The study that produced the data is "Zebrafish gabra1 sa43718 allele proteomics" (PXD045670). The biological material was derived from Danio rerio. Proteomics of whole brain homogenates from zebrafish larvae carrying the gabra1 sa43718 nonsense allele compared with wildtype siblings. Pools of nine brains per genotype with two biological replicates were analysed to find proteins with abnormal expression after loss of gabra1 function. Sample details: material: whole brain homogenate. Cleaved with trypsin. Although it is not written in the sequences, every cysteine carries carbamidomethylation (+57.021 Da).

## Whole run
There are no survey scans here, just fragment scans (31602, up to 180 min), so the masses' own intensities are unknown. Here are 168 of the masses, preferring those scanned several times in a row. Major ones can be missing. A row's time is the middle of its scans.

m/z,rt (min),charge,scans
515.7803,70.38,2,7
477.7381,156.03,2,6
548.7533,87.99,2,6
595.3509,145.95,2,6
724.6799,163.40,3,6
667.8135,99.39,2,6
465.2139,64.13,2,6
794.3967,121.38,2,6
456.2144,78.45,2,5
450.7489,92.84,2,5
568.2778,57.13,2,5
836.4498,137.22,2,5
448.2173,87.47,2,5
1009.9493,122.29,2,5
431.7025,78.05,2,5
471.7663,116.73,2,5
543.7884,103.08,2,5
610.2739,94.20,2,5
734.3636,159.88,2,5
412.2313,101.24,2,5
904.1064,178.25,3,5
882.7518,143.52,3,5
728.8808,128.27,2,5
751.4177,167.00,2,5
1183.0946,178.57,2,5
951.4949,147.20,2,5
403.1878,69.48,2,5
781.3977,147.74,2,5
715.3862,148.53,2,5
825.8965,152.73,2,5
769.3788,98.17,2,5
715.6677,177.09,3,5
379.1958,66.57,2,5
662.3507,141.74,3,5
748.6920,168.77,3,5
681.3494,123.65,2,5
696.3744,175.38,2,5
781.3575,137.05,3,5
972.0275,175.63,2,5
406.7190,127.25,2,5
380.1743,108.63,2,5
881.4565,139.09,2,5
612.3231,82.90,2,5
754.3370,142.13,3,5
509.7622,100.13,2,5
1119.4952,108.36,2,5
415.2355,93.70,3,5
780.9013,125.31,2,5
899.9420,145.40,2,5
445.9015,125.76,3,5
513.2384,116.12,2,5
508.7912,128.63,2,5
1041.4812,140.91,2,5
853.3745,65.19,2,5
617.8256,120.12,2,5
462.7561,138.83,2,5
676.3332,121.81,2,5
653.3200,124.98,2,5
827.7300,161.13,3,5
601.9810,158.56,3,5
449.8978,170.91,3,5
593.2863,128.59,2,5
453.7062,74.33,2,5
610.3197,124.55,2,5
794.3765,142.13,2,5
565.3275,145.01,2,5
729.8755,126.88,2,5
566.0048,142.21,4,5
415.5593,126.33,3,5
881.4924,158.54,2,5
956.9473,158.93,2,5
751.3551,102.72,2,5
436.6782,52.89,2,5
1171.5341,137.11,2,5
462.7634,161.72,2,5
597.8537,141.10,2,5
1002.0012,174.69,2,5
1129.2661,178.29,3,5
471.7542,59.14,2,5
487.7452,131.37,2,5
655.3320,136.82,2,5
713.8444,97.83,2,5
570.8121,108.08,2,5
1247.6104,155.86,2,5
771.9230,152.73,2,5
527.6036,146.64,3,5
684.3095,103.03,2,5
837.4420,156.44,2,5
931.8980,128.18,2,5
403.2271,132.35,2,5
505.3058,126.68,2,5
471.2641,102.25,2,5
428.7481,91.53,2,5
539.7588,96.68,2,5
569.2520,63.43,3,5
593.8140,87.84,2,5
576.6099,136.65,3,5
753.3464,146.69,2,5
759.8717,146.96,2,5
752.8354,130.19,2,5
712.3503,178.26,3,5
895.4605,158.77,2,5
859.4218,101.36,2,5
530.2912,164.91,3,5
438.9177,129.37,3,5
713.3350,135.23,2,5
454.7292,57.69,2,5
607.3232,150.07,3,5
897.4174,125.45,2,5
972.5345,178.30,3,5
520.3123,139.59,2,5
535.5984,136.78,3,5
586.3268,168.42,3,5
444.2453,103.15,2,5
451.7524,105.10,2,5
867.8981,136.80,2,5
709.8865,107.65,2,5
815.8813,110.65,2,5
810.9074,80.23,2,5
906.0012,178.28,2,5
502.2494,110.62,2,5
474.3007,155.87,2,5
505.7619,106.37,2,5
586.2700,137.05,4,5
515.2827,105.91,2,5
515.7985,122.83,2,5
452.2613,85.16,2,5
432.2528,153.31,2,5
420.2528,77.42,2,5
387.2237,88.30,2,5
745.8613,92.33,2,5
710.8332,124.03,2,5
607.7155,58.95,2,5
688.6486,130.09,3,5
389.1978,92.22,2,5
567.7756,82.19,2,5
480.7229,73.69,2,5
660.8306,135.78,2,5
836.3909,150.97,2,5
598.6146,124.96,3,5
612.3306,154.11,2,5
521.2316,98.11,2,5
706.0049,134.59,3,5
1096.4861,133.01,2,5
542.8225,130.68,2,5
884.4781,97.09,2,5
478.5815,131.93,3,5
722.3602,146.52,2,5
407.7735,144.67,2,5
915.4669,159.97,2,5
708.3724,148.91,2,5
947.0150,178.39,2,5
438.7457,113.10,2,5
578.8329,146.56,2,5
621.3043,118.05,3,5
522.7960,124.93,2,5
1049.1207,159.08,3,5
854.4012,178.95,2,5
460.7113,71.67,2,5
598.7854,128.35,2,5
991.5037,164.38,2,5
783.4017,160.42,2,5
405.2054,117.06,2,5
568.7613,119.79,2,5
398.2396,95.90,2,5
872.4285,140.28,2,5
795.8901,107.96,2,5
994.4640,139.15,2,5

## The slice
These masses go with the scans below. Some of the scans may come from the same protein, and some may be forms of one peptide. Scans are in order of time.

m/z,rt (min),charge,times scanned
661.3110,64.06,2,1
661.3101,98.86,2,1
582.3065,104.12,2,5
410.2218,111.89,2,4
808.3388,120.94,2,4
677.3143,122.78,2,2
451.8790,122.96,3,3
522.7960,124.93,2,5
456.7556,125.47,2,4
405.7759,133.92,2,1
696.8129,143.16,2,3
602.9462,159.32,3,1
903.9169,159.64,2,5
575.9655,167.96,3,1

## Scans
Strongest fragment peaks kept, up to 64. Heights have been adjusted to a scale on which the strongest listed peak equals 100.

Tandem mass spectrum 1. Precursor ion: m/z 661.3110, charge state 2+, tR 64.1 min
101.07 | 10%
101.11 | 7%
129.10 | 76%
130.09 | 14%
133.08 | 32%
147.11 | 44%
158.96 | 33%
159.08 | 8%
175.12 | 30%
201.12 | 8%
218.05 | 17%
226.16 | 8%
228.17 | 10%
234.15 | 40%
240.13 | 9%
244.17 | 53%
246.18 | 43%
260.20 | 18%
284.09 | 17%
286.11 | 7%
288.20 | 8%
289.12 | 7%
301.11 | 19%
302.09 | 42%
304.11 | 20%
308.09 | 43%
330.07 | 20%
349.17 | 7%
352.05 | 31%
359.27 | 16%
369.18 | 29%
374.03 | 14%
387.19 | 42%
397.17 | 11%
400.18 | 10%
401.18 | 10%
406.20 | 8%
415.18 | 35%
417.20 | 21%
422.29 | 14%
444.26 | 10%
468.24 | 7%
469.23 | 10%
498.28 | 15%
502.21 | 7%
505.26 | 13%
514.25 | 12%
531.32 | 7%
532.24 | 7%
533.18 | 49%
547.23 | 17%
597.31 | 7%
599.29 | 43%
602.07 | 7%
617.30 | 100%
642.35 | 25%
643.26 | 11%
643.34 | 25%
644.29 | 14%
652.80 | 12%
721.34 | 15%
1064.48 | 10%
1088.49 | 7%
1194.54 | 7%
Match: KEEDVSEVGDSK, probability 99%
Marked peaks:
| m/z | ion |
|---|---|
| 129.10 | y1-H2O |
| 147.11 | y1 |
| 387.19 | b3 |
| 234.15 | y2 |
| 369.18 | b3-H2O |
| 721.34 | y7 |
| 130.09 | y1-NH3 |
| 505.26 | y5 |
| 652.80 | precursor-NH3++ |
| 1064.48 | y10 |
| 400.18 | b7-H2O++ |
| 240.13 | b2-H2O |
| 406.20 | y4 |
| 1088.49 | b10 |
| 101.11 | a1 |
| 502.21 | b4 |
| 349.17 | y3 |

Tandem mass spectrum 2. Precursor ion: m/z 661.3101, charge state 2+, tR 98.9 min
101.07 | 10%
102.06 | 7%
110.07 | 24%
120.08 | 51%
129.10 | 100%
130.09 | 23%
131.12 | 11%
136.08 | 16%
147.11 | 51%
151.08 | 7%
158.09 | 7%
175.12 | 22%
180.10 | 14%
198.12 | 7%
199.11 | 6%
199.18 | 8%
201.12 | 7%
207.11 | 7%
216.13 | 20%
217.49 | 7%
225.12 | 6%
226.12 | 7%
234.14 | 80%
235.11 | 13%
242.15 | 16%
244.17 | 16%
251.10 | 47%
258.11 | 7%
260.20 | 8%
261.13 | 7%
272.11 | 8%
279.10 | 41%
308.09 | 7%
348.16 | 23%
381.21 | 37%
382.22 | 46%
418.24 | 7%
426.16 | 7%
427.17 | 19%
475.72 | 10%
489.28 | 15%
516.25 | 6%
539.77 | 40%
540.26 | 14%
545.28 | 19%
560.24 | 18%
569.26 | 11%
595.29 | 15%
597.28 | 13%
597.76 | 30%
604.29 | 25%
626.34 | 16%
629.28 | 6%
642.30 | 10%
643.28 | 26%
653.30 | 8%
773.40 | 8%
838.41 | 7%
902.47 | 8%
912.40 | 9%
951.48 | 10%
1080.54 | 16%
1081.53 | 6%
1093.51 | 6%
Match: KEEDVSEVGDSK, probability 60%
Marked peaks:
| m/z | ion |
|---|---|
| 129.10 | y1-H2O |
| 234.14 | y2 |
| 147.11 | y1 |
| 130.09 | y1-NH3 |
| 216.13 | y2-H2O |
| 102.06 | imm. E |

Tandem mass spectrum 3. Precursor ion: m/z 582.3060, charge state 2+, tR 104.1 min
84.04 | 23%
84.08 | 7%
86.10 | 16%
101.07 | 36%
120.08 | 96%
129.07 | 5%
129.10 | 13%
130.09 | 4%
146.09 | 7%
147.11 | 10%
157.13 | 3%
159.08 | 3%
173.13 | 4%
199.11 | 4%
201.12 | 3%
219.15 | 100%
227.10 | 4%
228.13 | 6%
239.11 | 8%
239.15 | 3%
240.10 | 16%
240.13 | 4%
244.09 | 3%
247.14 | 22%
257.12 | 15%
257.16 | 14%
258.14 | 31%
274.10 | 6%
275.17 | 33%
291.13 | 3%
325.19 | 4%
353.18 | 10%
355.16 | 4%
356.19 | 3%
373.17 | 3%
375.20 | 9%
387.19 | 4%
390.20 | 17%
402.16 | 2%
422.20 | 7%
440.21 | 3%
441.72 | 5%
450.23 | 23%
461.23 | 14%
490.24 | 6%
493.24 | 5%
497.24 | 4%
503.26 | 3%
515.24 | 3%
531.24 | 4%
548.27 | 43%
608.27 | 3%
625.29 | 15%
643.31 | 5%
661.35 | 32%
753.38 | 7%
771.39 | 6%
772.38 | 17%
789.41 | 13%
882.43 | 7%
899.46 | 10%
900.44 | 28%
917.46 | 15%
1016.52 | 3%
Match: FVQQLSADQK, probability 99%
Marked peaks:
| m/z | ion |
|---|---|
| 219.15 | a2 |
| 120.08 | imm. F |
| 548.27 | y5 |
| 101.07 | imm. Q |
| 275.17 | y2 |
| 661.35 | y6 |
| 258.14 | y2-NH3 |
| 900.44 | y8-NH3 |
| 450.23 | y8-H2O++ |
| 84.04 | imm. Q-NH3 |
| 247.14 | b2 |
| 390.20 | y3 |
| 772.38 | y7-NH3 |
| 86.10 | imm. L/I |
| 257.12 | internal-QQ |
| 917.46 | y8 |
| 257.16 | y2-H2O |
| 461.23 | y4 |
| 129.10 | y1-H2O |
| 789.41 | y7 |
| 147.11 | y1 |
| 899.46 | y8-H2O |
| 375.20 | b3 |
| 84.08 | imm. K-NH3 |
| 228.13 | internal-VQ |
| 274.10 | internal-SAD |
| 387.19 | internal-LSAD |
| 531.24 | y5-NH3 |
| 130.09 | y1-NH3 |
| 173.13 | internal-LS-CO |
| 503.26 | b4 |
| 356.19 | internal-VQQ |
| 373.17 | y3-NH3 |
| 244.09 | internal-DQ |
| 201.12 | internal-LS |
| 159.08 | internal-SA |
| 402.16 | internal-SADQ |

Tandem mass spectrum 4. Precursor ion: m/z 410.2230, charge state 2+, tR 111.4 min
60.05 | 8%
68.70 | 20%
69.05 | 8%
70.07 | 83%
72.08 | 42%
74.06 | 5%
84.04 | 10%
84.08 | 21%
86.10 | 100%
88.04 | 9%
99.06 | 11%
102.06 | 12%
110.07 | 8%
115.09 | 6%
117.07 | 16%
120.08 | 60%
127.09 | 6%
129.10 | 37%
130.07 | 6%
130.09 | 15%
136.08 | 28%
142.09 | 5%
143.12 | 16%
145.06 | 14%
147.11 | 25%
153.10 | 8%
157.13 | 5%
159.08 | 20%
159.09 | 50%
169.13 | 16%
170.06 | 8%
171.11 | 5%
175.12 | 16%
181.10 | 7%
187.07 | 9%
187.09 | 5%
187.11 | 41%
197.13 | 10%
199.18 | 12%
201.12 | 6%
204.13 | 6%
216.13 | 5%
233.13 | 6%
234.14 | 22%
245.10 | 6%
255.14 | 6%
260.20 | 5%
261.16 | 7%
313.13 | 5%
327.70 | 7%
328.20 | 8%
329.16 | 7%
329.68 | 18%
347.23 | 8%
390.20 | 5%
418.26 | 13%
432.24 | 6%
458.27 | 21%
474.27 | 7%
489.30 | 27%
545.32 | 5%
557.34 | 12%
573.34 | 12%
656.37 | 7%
Match: GSWAALSK, probability 99%
Marked peaks:
| m/z | ion |
|---|---|
| 86.10 | imm. L/I |
| 159.09 | imm. W |
| 129.10 | y1-H2O |
| 489.30 | y5 |
| 147.11 | y1 |
| 234.14 | y2 |
| 84.08 | imm. K-NH3 |
| 329.68 | y6-NH3++ |
| 117.07 | a2 |
| 130.09 | y1-NH3 |
| 145.06 | b2 |
| 418.26 | y4 |
| 60.05 | imm. S |
| 347.23 | y3 |
| 329.16 | internal-WAA |
| 201.12 | y4-NH3++ |
| 313.13 | b3-H2O |
| 216.13 | y2-H2O |

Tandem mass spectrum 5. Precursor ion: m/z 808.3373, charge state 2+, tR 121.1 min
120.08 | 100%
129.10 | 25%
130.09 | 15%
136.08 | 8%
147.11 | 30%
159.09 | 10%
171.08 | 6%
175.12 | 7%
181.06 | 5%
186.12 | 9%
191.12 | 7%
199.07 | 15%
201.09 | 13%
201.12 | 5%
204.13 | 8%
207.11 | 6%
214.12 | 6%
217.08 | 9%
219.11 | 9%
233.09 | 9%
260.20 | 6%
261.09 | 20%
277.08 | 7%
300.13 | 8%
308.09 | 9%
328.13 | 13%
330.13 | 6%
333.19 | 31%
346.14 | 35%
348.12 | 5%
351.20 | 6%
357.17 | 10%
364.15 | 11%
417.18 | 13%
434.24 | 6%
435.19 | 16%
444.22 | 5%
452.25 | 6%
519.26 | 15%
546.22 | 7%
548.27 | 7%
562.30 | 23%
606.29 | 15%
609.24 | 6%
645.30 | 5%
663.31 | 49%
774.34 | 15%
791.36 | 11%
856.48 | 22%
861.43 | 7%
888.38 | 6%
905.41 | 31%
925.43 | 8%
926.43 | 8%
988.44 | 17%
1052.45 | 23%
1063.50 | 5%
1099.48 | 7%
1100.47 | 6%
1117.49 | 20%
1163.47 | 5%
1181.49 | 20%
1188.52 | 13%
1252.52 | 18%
Match: ESFAEM[Oxidation]NQGSGEWK, probability 99%
Marked peaks:
| m/z | ion |
|---|---|
| 120.08 | imm. F |
| 663.31 | y6 |
| 346.14 | b3-H2O |
| 333.19 | y2 |
| 905.41 | y8 |
| 147.11 | y1 |
| 129.10 | y1-H2O |
| 1052.45 | y9 |
| 1117.49 | y10-CH4SO |
| 1181.49 | y10 |
| 1252.52 | y11 |
| 988.44 | y9-CH4SO |
| 435.19 | b4 |
| 606.29 | y5 |
| 130.09 | y1-NH3 |
| 774.34 | y7-NH3 |
| 519.26 | y4 |
| 199.07 | b2-H2O |
| 201.09 | internal-AE |
| 1188.52 | y11-CH4SO |
| 417.18 | b4-H2O |
| 364.15 | b3 |
| 791.36 | y7 |
| 159.09 | imm. W |
| 217.08 | b2 |
| 219.11 | internal-FA |
| 546.22 | b5-H2O |
| 277.08 | internal-EM[Oxidation] |
| 191.12 | internal-FA-CO |
| 888.38 | y8-NH3 |
| 444.22 | y3-H2O |
| 348.12 | internal-AEM[Oxidation] |
| 645.30 | y6-H2O |
| 1163.47 | y10-H2O |

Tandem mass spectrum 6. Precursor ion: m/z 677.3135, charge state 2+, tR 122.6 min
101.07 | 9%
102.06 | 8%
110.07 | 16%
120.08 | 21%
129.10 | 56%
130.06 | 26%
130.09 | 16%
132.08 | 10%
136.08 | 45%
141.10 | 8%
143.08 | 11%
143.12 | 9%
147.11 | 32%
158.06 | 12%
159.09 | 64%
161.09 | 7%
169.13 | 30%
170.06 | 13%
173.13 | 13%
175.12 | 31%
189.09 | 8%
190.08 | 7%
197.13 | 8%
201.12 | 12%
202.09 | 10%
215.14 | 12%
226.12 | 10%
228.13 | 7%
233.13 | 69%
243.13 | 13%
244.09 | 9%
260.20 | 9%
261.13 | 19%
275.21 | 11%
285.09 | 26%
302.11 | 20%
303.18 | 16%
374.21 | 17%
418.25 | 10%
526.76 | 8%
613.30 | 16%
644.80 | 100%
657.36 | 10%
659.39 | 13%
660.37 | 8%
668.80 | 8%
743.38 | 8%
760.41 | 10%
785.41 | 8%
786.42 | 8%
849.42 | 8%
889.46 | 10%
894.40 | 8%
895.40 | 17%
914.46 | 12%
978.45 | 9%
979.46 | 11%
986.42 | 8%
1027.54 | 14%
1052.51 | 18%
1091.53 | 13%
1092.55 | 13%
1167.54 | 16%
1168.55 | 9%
Match: WDYENNAWKK, probability 99%
Marked peaks:
| m/z | ion |
|---|---|
| 159.09 | imm. W |
| 129.10 | y1-H2O |
| 136.08 | imm. Y |
| 147.11 | y1 |
| 302.11 | b2 |
| 1052.51 | y8 |
| 1167.54 | y9 |
| 130.09 | y1-NH3 |
| 275.21 | y2 |
| 889.46 | y7 |
| 760.41 | y6 |
| 743.38 | y6-NH3 |
| 526.76 | y8++ |
| 668.80 | precursor-NH3++ |
| 102.06 | imm. E |

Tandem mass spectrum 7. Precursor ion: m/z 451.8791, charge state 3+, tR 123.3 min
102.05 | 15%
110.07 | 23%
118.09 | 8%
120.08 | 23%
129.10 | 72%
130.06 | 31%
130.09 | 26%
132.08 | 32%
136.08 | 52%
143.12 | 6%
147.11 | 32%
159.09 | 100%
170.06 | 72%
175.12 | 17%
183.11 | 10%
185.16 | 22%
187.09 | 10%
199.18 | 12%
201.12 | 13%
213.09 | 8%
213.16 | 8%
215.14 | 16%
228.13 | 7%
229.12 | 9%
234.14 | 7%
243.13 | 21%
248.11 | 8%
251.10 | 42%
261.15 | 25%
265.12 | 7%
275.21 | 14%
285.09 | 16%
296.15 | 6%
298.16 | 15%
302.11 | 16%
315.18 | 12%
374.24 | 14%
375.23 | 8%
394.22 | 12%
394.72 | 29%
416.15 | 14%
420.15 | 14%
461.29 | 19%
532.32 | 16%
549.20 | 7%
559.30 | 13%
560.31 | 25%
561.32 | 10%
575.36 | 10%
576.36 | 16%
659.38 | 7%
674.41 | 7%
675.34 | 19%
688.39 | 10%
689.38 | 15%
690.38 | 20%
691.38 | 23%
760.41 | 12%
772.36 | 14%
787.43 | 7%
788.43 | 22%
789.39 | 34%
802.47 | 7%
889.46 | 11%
Same neutral mass as scan 6, at another charge. Recurring here: scan 6's b2, y1, y2, y6 and y7.
Match: WDYENNAWKK, probability 99%
Marked peaks:
| m/z | ion |
|---|---|
| 159.09 | imm. W |
| 129.10 | y1-H2O |
| 136.08 | imm. Y |
| 147.11 | y1 |
| 130.09 | y1-NH3 |
| 461.29 | y3 |
| 532.32 | y4 |
| 302.11 | b2 |
| 102.05 | imm. E |
| 275.21 | y2 |
| 760.41 | y6 |
| 889.46 | y7 |

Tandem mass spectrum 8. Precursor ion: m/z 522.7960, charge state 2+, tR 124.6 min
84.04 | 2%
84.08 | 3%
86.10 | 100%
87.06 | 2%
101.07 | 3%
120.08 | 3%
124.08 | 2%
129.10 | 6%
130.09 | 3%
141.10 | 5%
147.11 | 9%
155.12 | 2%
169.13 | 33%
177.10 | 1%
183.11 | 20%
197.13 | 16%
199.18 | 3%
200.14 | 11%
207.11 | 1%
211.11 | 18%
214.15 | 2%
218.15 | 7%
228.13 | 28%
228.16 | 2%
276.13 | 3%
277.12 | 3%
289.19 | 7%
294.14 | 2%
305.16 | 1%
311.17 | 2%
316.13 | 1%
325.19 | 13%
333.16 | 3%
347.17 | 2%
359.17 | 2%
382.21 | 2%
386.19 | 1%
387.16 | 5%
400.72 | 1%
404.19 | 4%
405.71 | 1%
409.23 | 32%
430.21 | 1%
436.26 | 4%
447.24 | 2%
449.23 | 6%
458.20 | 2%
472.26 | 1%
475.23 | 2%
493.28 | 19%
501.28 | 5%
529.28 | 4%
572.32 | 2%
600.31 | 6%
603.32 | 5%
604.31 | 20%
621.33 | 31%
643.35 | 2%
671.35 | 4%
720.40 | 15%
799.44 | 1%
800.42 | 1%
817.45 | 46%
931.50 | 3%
Match: INPVQGFAAK, probability 99%
Marked peaks:
| m/z | ion |
|---|---|
| 86.10 | imm. L/I |
| 817.45 | y8 |
| 169.13 | internal-PV-CO |
| 409.23 | y8++ |
| 621.33 | y6 |
| 228.13 | b2 |
| 604.31 | y6-NH3 |
| 493.28 | y5 |
| 211.11 | b2-NH3 |
| 197.13 | internal-PV |
| 720.40 | y7 |
| 325.19 | b3 |
| 200.14 | a2 |
| 147.11 | y1 |
| 289.19 | y3 |
| 218.15 | y2 |
| 129.10 | y1-H2O |
| 600.31 | internal-PVQGFA |
| 529.28 | internal-PVQGF |
| 436.26 | y4 |
| 404.19 | internal-QGFA |
| 130.09 | y1-NH3 |
| 276.13 | internal-GFA |
| 101.07 | imm. Q |
| 333.16 | internal-QGF |
| 931.50 | y9 |
| 120.08 | imm. F |
| 84.08 | imm. K-NH3 |
| 87.06 | imm. N |
| 382.21 | internal-PVQG |
| 347.17 | internal-GFAA |
| 311.17 | y6++ |
| 84.04 | imm. Q-NH3 |
| 400.72 | y8-NH3++ |
| 800.42 | y8-NH3 |

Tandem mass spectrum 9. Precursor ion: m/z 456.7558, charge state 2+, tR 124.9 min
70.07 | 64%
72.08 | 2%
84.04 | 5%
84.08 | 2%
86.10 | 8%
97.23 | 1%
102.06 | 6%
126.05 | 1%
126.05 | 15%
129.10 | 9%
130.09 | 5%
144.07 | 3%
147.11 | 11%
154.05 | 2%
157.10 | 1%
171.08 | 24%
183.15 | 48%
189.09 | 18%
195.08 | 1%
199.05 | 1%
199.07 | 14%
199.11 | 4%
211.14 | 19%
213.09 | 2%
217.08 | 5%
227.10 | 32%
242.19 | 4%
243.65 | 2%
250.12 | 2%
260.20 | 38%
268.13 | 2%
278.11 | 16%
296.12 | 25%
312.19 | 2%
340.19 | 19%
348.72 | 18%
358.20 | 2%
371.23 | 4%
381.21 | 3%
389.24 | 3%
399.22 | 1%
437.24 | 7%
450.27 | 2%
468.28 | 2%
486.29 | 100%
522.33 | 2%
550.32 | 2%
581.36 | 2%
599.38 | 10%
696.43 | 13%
Match: ESPLPEIK, probability 99%
Marked peaks:
| m/z | ion |
|---|---|
| 486.29 | y4 |
| 70.07 | imm. P |
| 183.15 | internal-PL-CO |
| 260.20 | y2 |
| 227.10 | internal-PE |
| 296.12 | b3-H2O |
| 340.19 | internal-LPE |
| 211.14 | internal-PL |
| 348.72 | y6++ |
| 189.09 | a2 |
| 199.07 | b2-H2O |
| 696.43 | y6 |
| 147.11 | y1 |
| 599.38 | y5 |
| 129.10 | y1-H2O |
| 86.10 | imm. L/I |
| 437.24 | internal-PLPE |
| 102.06 | a1 |
| 217.08 | b2 |
| 130.09 | y1-NH3 |
| 84.04 | imm. E-H2O |
| 371.23 | y3-H2O |
| 199.11 | internal-PE-CO |
| 242.19 | y2-H2O |
| 389.24 | y3 |
| 84.08 | imm. K-NH3 |
| 550.32 | internal-PLPEI |
| 468.28 | y4-H2O |
| 581.36 | y5-H2O |
| 243.65 | y4++ |

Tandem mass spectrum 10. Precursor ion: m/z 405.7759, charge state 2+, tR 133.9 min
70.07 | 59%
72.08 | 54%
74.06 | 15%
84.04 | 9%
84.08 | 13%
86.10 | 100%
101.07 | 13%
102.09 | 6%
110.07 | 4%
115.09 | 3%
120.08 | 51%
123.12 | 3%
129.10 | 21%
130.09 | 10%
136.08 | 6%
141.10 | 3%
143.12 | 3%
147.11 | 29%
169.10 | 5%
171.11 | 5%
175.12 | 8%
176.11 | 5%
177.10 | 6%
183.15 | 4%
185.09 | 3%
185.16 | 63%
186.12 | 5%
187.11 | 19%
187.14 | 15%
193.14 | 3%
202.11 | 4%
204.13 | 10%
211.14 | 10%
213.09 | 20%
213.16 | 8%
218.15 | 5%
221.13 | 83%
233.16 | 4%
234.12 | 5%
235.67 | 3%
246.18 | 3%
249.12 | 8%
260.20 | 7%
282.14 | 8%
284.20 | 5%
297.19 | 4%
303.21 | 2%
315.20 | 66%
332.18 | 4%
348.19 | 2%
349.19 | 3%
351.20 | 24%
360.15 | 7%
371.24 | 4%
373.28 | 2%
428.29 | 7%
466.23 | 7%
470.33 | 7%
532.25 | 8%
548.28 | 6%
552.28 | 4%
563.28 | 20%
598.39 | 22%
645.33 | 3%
Match: VIGLLPAK, probability 99%
Marked peaks:
| m/z | ion |
|---|---|
| 86.10 | imm. L/I |
| 315.20 | y3 |
| 185.16 | a2 |
| 70.07 | imm. P |
| 72.08 | imm. V |
| 147.11 | y1 |
| 598.39 | y6 |
| 129.10 | y1-H2O |
| 84.08 | imm. K-NH3 |
| 211.14 | internal-LP |
| 130.09 | y1-NH3 |
| 213.16 | b2 |
| 428.29 | y4 |
| 169.10 | internal-PA |
| 218.15 | y2 |
| 171.11 | internal-IG |
| 284.20 | internal-IGL |
| 183.15 | internal-LP-CO |
| 297.19 | y3-H2O |
| 143.12 | internal-IG-CO |
| 141.10 | internal-PA-CO |

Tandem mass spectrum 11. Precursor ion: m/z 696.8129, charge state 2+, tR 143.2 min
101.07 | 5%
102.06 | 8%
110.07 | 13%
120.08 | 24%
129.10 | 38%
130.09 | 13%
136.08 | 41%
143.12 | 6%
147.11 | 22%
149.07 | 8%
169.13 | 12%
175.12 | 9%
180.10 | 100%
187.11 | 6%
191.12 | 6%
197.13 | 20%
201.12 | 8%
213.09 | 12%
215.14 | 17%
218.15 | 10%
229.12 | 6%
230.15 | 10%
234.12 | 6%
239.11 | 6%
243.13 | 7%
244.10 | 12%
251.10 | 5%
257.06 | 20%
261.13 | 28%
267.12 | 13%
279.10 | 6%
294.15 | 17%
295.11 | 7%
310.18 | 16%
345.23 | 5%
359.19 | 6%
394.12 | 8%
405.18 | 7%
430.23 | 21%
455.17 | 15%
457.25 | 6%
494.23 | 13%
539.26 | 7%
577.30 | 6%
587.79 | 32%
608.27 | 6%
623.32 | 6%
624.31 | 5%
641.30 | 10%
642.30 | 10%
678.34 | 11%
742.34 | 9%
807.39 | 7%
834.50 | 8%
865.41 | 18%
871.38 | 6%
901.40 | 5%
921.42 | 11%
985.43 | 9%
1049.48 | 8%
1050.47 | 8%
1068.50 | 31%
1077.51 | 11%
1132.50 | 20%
Match: IM[Oxidation]FNETFAEM[Oxidation]K, probability 99%
Marked peaks:
| m/z | ion |
|---|---|
| 129.10 | y1-H2O |
| 1068.50 | y9-CH4SO |
| 261.13 | b2 |
| 120.08 | imm. F |
| 147.11 | y1 |
| 430.23 | y4-CH4SO |
| 197.13 | b2-CH4SO |
| 1132.50 | y9 |
| 294.15 | y2 |
| 494.23 | y4 |
| 130.09 | y1-NH3 |
| 678.34 | y6-CH4SO |
| 921.42 | y8-CH4SO |
| 230.15 | y2-CH4SO |
| 641.30 | y5 |
| 742.34 | y6 |
| 985.43 | y8 |
| 102.06 | imm. E |
| 807.39 | y7-CH4SO |
| 405.18 | y3-H2O |
| 359.19 | y3-CH4SO |
| 871.38 | y7 |

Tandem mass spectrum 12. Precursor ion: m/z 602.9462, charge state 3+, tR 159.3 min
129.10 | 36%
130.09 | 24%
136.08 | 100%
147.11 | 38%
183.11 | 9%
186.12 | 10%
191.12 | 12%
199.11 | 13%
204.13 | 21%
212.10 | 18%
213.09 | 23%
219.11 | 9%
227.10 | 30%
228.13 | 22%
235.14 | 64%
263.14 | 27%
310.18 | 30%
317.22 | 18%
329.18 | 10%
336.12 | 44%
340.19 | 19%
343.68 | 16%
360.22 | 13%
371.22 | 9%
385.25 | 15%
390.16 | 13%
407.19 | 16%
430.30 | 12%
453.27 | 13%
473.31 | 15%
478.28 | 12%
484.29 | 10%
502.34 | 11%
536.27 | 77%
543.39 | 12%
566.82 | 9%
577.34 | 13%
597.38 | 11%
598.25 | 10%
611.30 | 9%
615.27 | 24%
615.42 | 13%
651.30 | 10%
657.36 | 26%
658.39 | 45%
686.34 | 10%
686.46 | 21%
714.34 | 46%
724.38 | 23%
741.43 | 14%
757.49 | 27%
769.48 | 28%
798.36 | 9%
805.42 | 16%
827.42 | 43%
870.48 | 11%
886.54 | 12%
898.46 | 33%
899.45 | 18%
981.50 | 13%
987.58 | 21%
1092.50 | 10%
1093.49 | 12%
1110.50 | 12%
Match: YVYGDVPNTFDPEYK, probability 99%
Marked peaks:
| m/z | ion |
|---|---|
| 136.08 | imm. Y |
| 536.27 | y4 |
| 235.14 | a2 |
| 336.12 | internal-YGD |
| 147.11 | y1 |
| 129.10 | y1-H2O |
| 310.18 | y2 |
| 263.14 | b2 |
| 130.09 | y1-NH3 |
| 390.16 | internal-PEY |
| 1110.50 | y9 |
| 1093.49 | y9-NH3 |
| 1092.50 | y9-H2O |
| 651.30 | y5 |
| 598.25 | b5 |
| 798.36 | y6 |
Looks chimeric with: DDLRDVLATM[Oxidation]GQLNVK (3+, m/z 601.98): y3 360.22, y4 473.31, b5 615.27, y6 658.39, b6 714.34, y7 805.42, b7 827.42, b8 898.46

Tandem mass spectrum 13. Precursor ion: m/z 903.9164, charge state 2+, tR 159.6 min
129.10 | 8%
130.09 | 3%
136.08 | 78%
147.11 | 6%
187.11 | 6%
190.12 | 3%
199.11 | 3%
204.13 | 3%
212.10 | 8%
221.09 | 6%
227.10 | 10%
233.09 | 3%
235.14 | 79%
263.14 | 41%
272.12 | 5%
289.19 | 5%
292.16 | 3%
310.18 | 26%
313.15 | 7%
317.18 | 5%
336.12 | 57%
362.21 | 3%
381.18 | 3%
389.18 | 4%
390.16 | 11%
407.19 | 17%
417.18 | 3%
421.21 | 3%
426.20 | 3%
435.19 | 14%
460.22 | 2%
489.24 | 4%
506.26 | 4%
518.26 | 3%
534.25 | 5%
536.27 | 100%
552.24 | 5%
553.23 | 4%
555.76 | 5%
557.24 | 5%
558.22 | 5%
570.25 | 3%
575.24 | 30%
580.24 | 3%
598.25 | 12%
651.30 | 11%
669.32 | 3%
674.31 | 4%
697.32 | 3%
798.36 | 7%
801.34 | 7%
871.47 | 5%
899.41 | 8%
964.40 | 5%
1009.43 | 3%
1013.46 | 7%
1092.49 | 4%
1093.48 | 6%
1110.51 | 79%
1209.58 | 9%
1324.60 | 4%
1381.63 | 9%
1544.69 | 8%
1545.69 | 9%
The same neutral mass as scan 12, at another charge and at about the same time. The peaks in common include scan 12's b2, b5, y1, y2, y4, y5, y6 and y9.
Match: YVYGDVPNTFDPEYK, probability 99%
Marked peaks:
| m/z | ion |
|---|---|
| 536.27 | y4 |
| 235.14 | a2 |
| 1110.51 | y9 |
| 136.08 | imm. Y |
| 336.12 | internal-YGD |
| 263.14 | b2 |
| 575.24 | internal-PNTFD |
| 310.18 | y2 |
| 435.19 | internal-VYGD |
| 598.25 | b5 |
| 651.30 | y5 |
| 390.16 | internal-PEY |
| 227.10 | internal-PE |
| 1209.58 | y10 |
| 1381.63 | y12 |
| 1545.69 | y13 iso1 |
| 212.10 | internal-PN |
| 129.10 | y1-H2O |
| 899.41 | y7 |
| 1544.69 | y13 |
| 313.15 | internal-PNT |
| 1013.46 | y8 |
| 798.36 | y6 |
| 147.11 | y1 |
| 1093.48 | y9-NH3 |
| 221.09 | internal-YG |
| 555.76 | y9++ |
| 272.12 | internal-GDV |
| 1092.49 | y9-H2O |
| 1324.60 | y11 |
| 580.24 | b5-H2O |
| 130.09 | y1-NH3 |
| 570.25 | a5 |
| 199.11 | internal-PE-CO |
| 292.16 | y2-H2O |
| 518.26 | y4-H2O |
| 697.32 | b6 |
| 421.21 | y3-H2O |
| 669.32 | a6 |
| 426.20 | b3 |
| 460.22 | internal-PNTF |

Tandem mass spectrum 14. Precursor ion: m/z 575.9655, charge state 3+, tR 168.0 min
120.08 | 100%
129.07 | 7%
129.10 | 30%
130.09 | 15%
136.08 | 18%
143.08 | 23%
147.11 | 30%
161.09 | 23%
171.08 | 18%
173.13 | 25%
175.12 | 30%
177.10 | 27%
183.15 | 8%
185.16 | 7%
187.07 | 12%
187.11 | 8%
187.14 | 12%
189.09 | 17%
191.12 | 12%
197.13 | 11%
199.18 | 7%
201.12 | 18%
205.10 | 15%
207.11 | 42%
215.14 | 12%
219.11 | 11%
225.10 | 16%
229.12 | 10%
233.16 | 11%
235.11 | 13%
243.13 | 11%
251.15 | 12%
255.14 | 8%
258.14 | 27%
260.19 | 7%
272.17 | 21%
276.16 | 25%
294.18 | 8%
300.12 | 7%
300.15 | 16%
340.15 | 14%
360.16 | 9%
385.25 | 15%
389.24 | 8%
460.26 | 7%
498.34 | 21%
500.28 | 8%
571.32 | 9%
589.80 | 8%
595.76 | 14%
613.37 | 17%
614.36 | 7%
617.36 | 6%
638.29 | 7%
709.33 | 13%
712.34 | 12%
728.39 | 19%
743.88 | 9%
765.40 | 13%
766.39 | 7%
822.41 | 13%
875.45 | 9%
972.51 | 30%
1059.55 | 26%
Match: STEVLHSPFDDIIPR, probability 99%
Marked peaks:
| m/z | ion |
|---|---|
| 120.08 | imm. F |
| 175.12 | y1 |
| 972.51 | y8 |
| 1059.55 | y9 |
| 161.09 | a2 |
| 498.34 | y4 |
| 272.17 | y2 |
| 728.39 | y6 |
| 171.08 | b2-H2O |
| 613.37 | y5 |
| 189.09 | b2 |
| 385.25 | y3 |
| 589.80 | y10-H2O++ |
| 255.14 | y2-NH3 |
| 300.12 | b3-H2O |

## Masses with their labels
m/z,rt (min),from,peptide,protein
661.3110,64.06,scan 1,KEEDVSEVGDSK,cwc27
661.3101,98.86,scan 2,KEEDVSEVGDSK (uncertain),"cwc27, if the peptide is right"
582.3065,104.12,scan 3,FVQQLSADQK,cox4i1
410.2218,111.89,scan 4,GSWAALSK,cox4i1
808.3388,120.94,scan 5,ESFAEM[Oxidation]NQGSGEWK,cox4i1
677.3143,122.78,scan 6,WDYENNAWKK,cox4i1
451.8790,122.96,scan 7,WDYENNAWKK,cox4i1
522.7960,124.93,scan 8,INPVQGFAAK,cox4i1
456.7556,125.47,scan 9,ESPLPEIK,cox4i1
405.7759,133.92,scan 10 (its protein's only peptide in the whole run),VIGLLPAK,atp1b2b (rests on one peptide)
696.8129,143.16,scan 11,IM[Oxidation]FNETFAEM[Oxidation]K,a variant or close relative of cox4i1
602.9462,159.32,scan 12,YVYGDVPNTFDPEYK,cox4i1
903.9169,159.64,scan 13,YVYGDVPNTFDPEYK,cox4i1
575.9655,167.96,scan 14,STEVLHSPFDDIIPR,cwc27

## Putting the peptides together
- Scans 1 and 14: 2 peptides of Spliceosome-associated protein CWC27 homolog (cwc27, Q7ZW86). These scans cover residues 163-177 and 335-346 of its 470 residues. Scan 2 may belong here too.
- Scans 3, 4, 5, 6, 7, 8, 9, 11, 12 and 13: 8 peptides of Cytochrome c oxidase subunit 4 (cox4i1, Q6TNV0) or of its close relatives.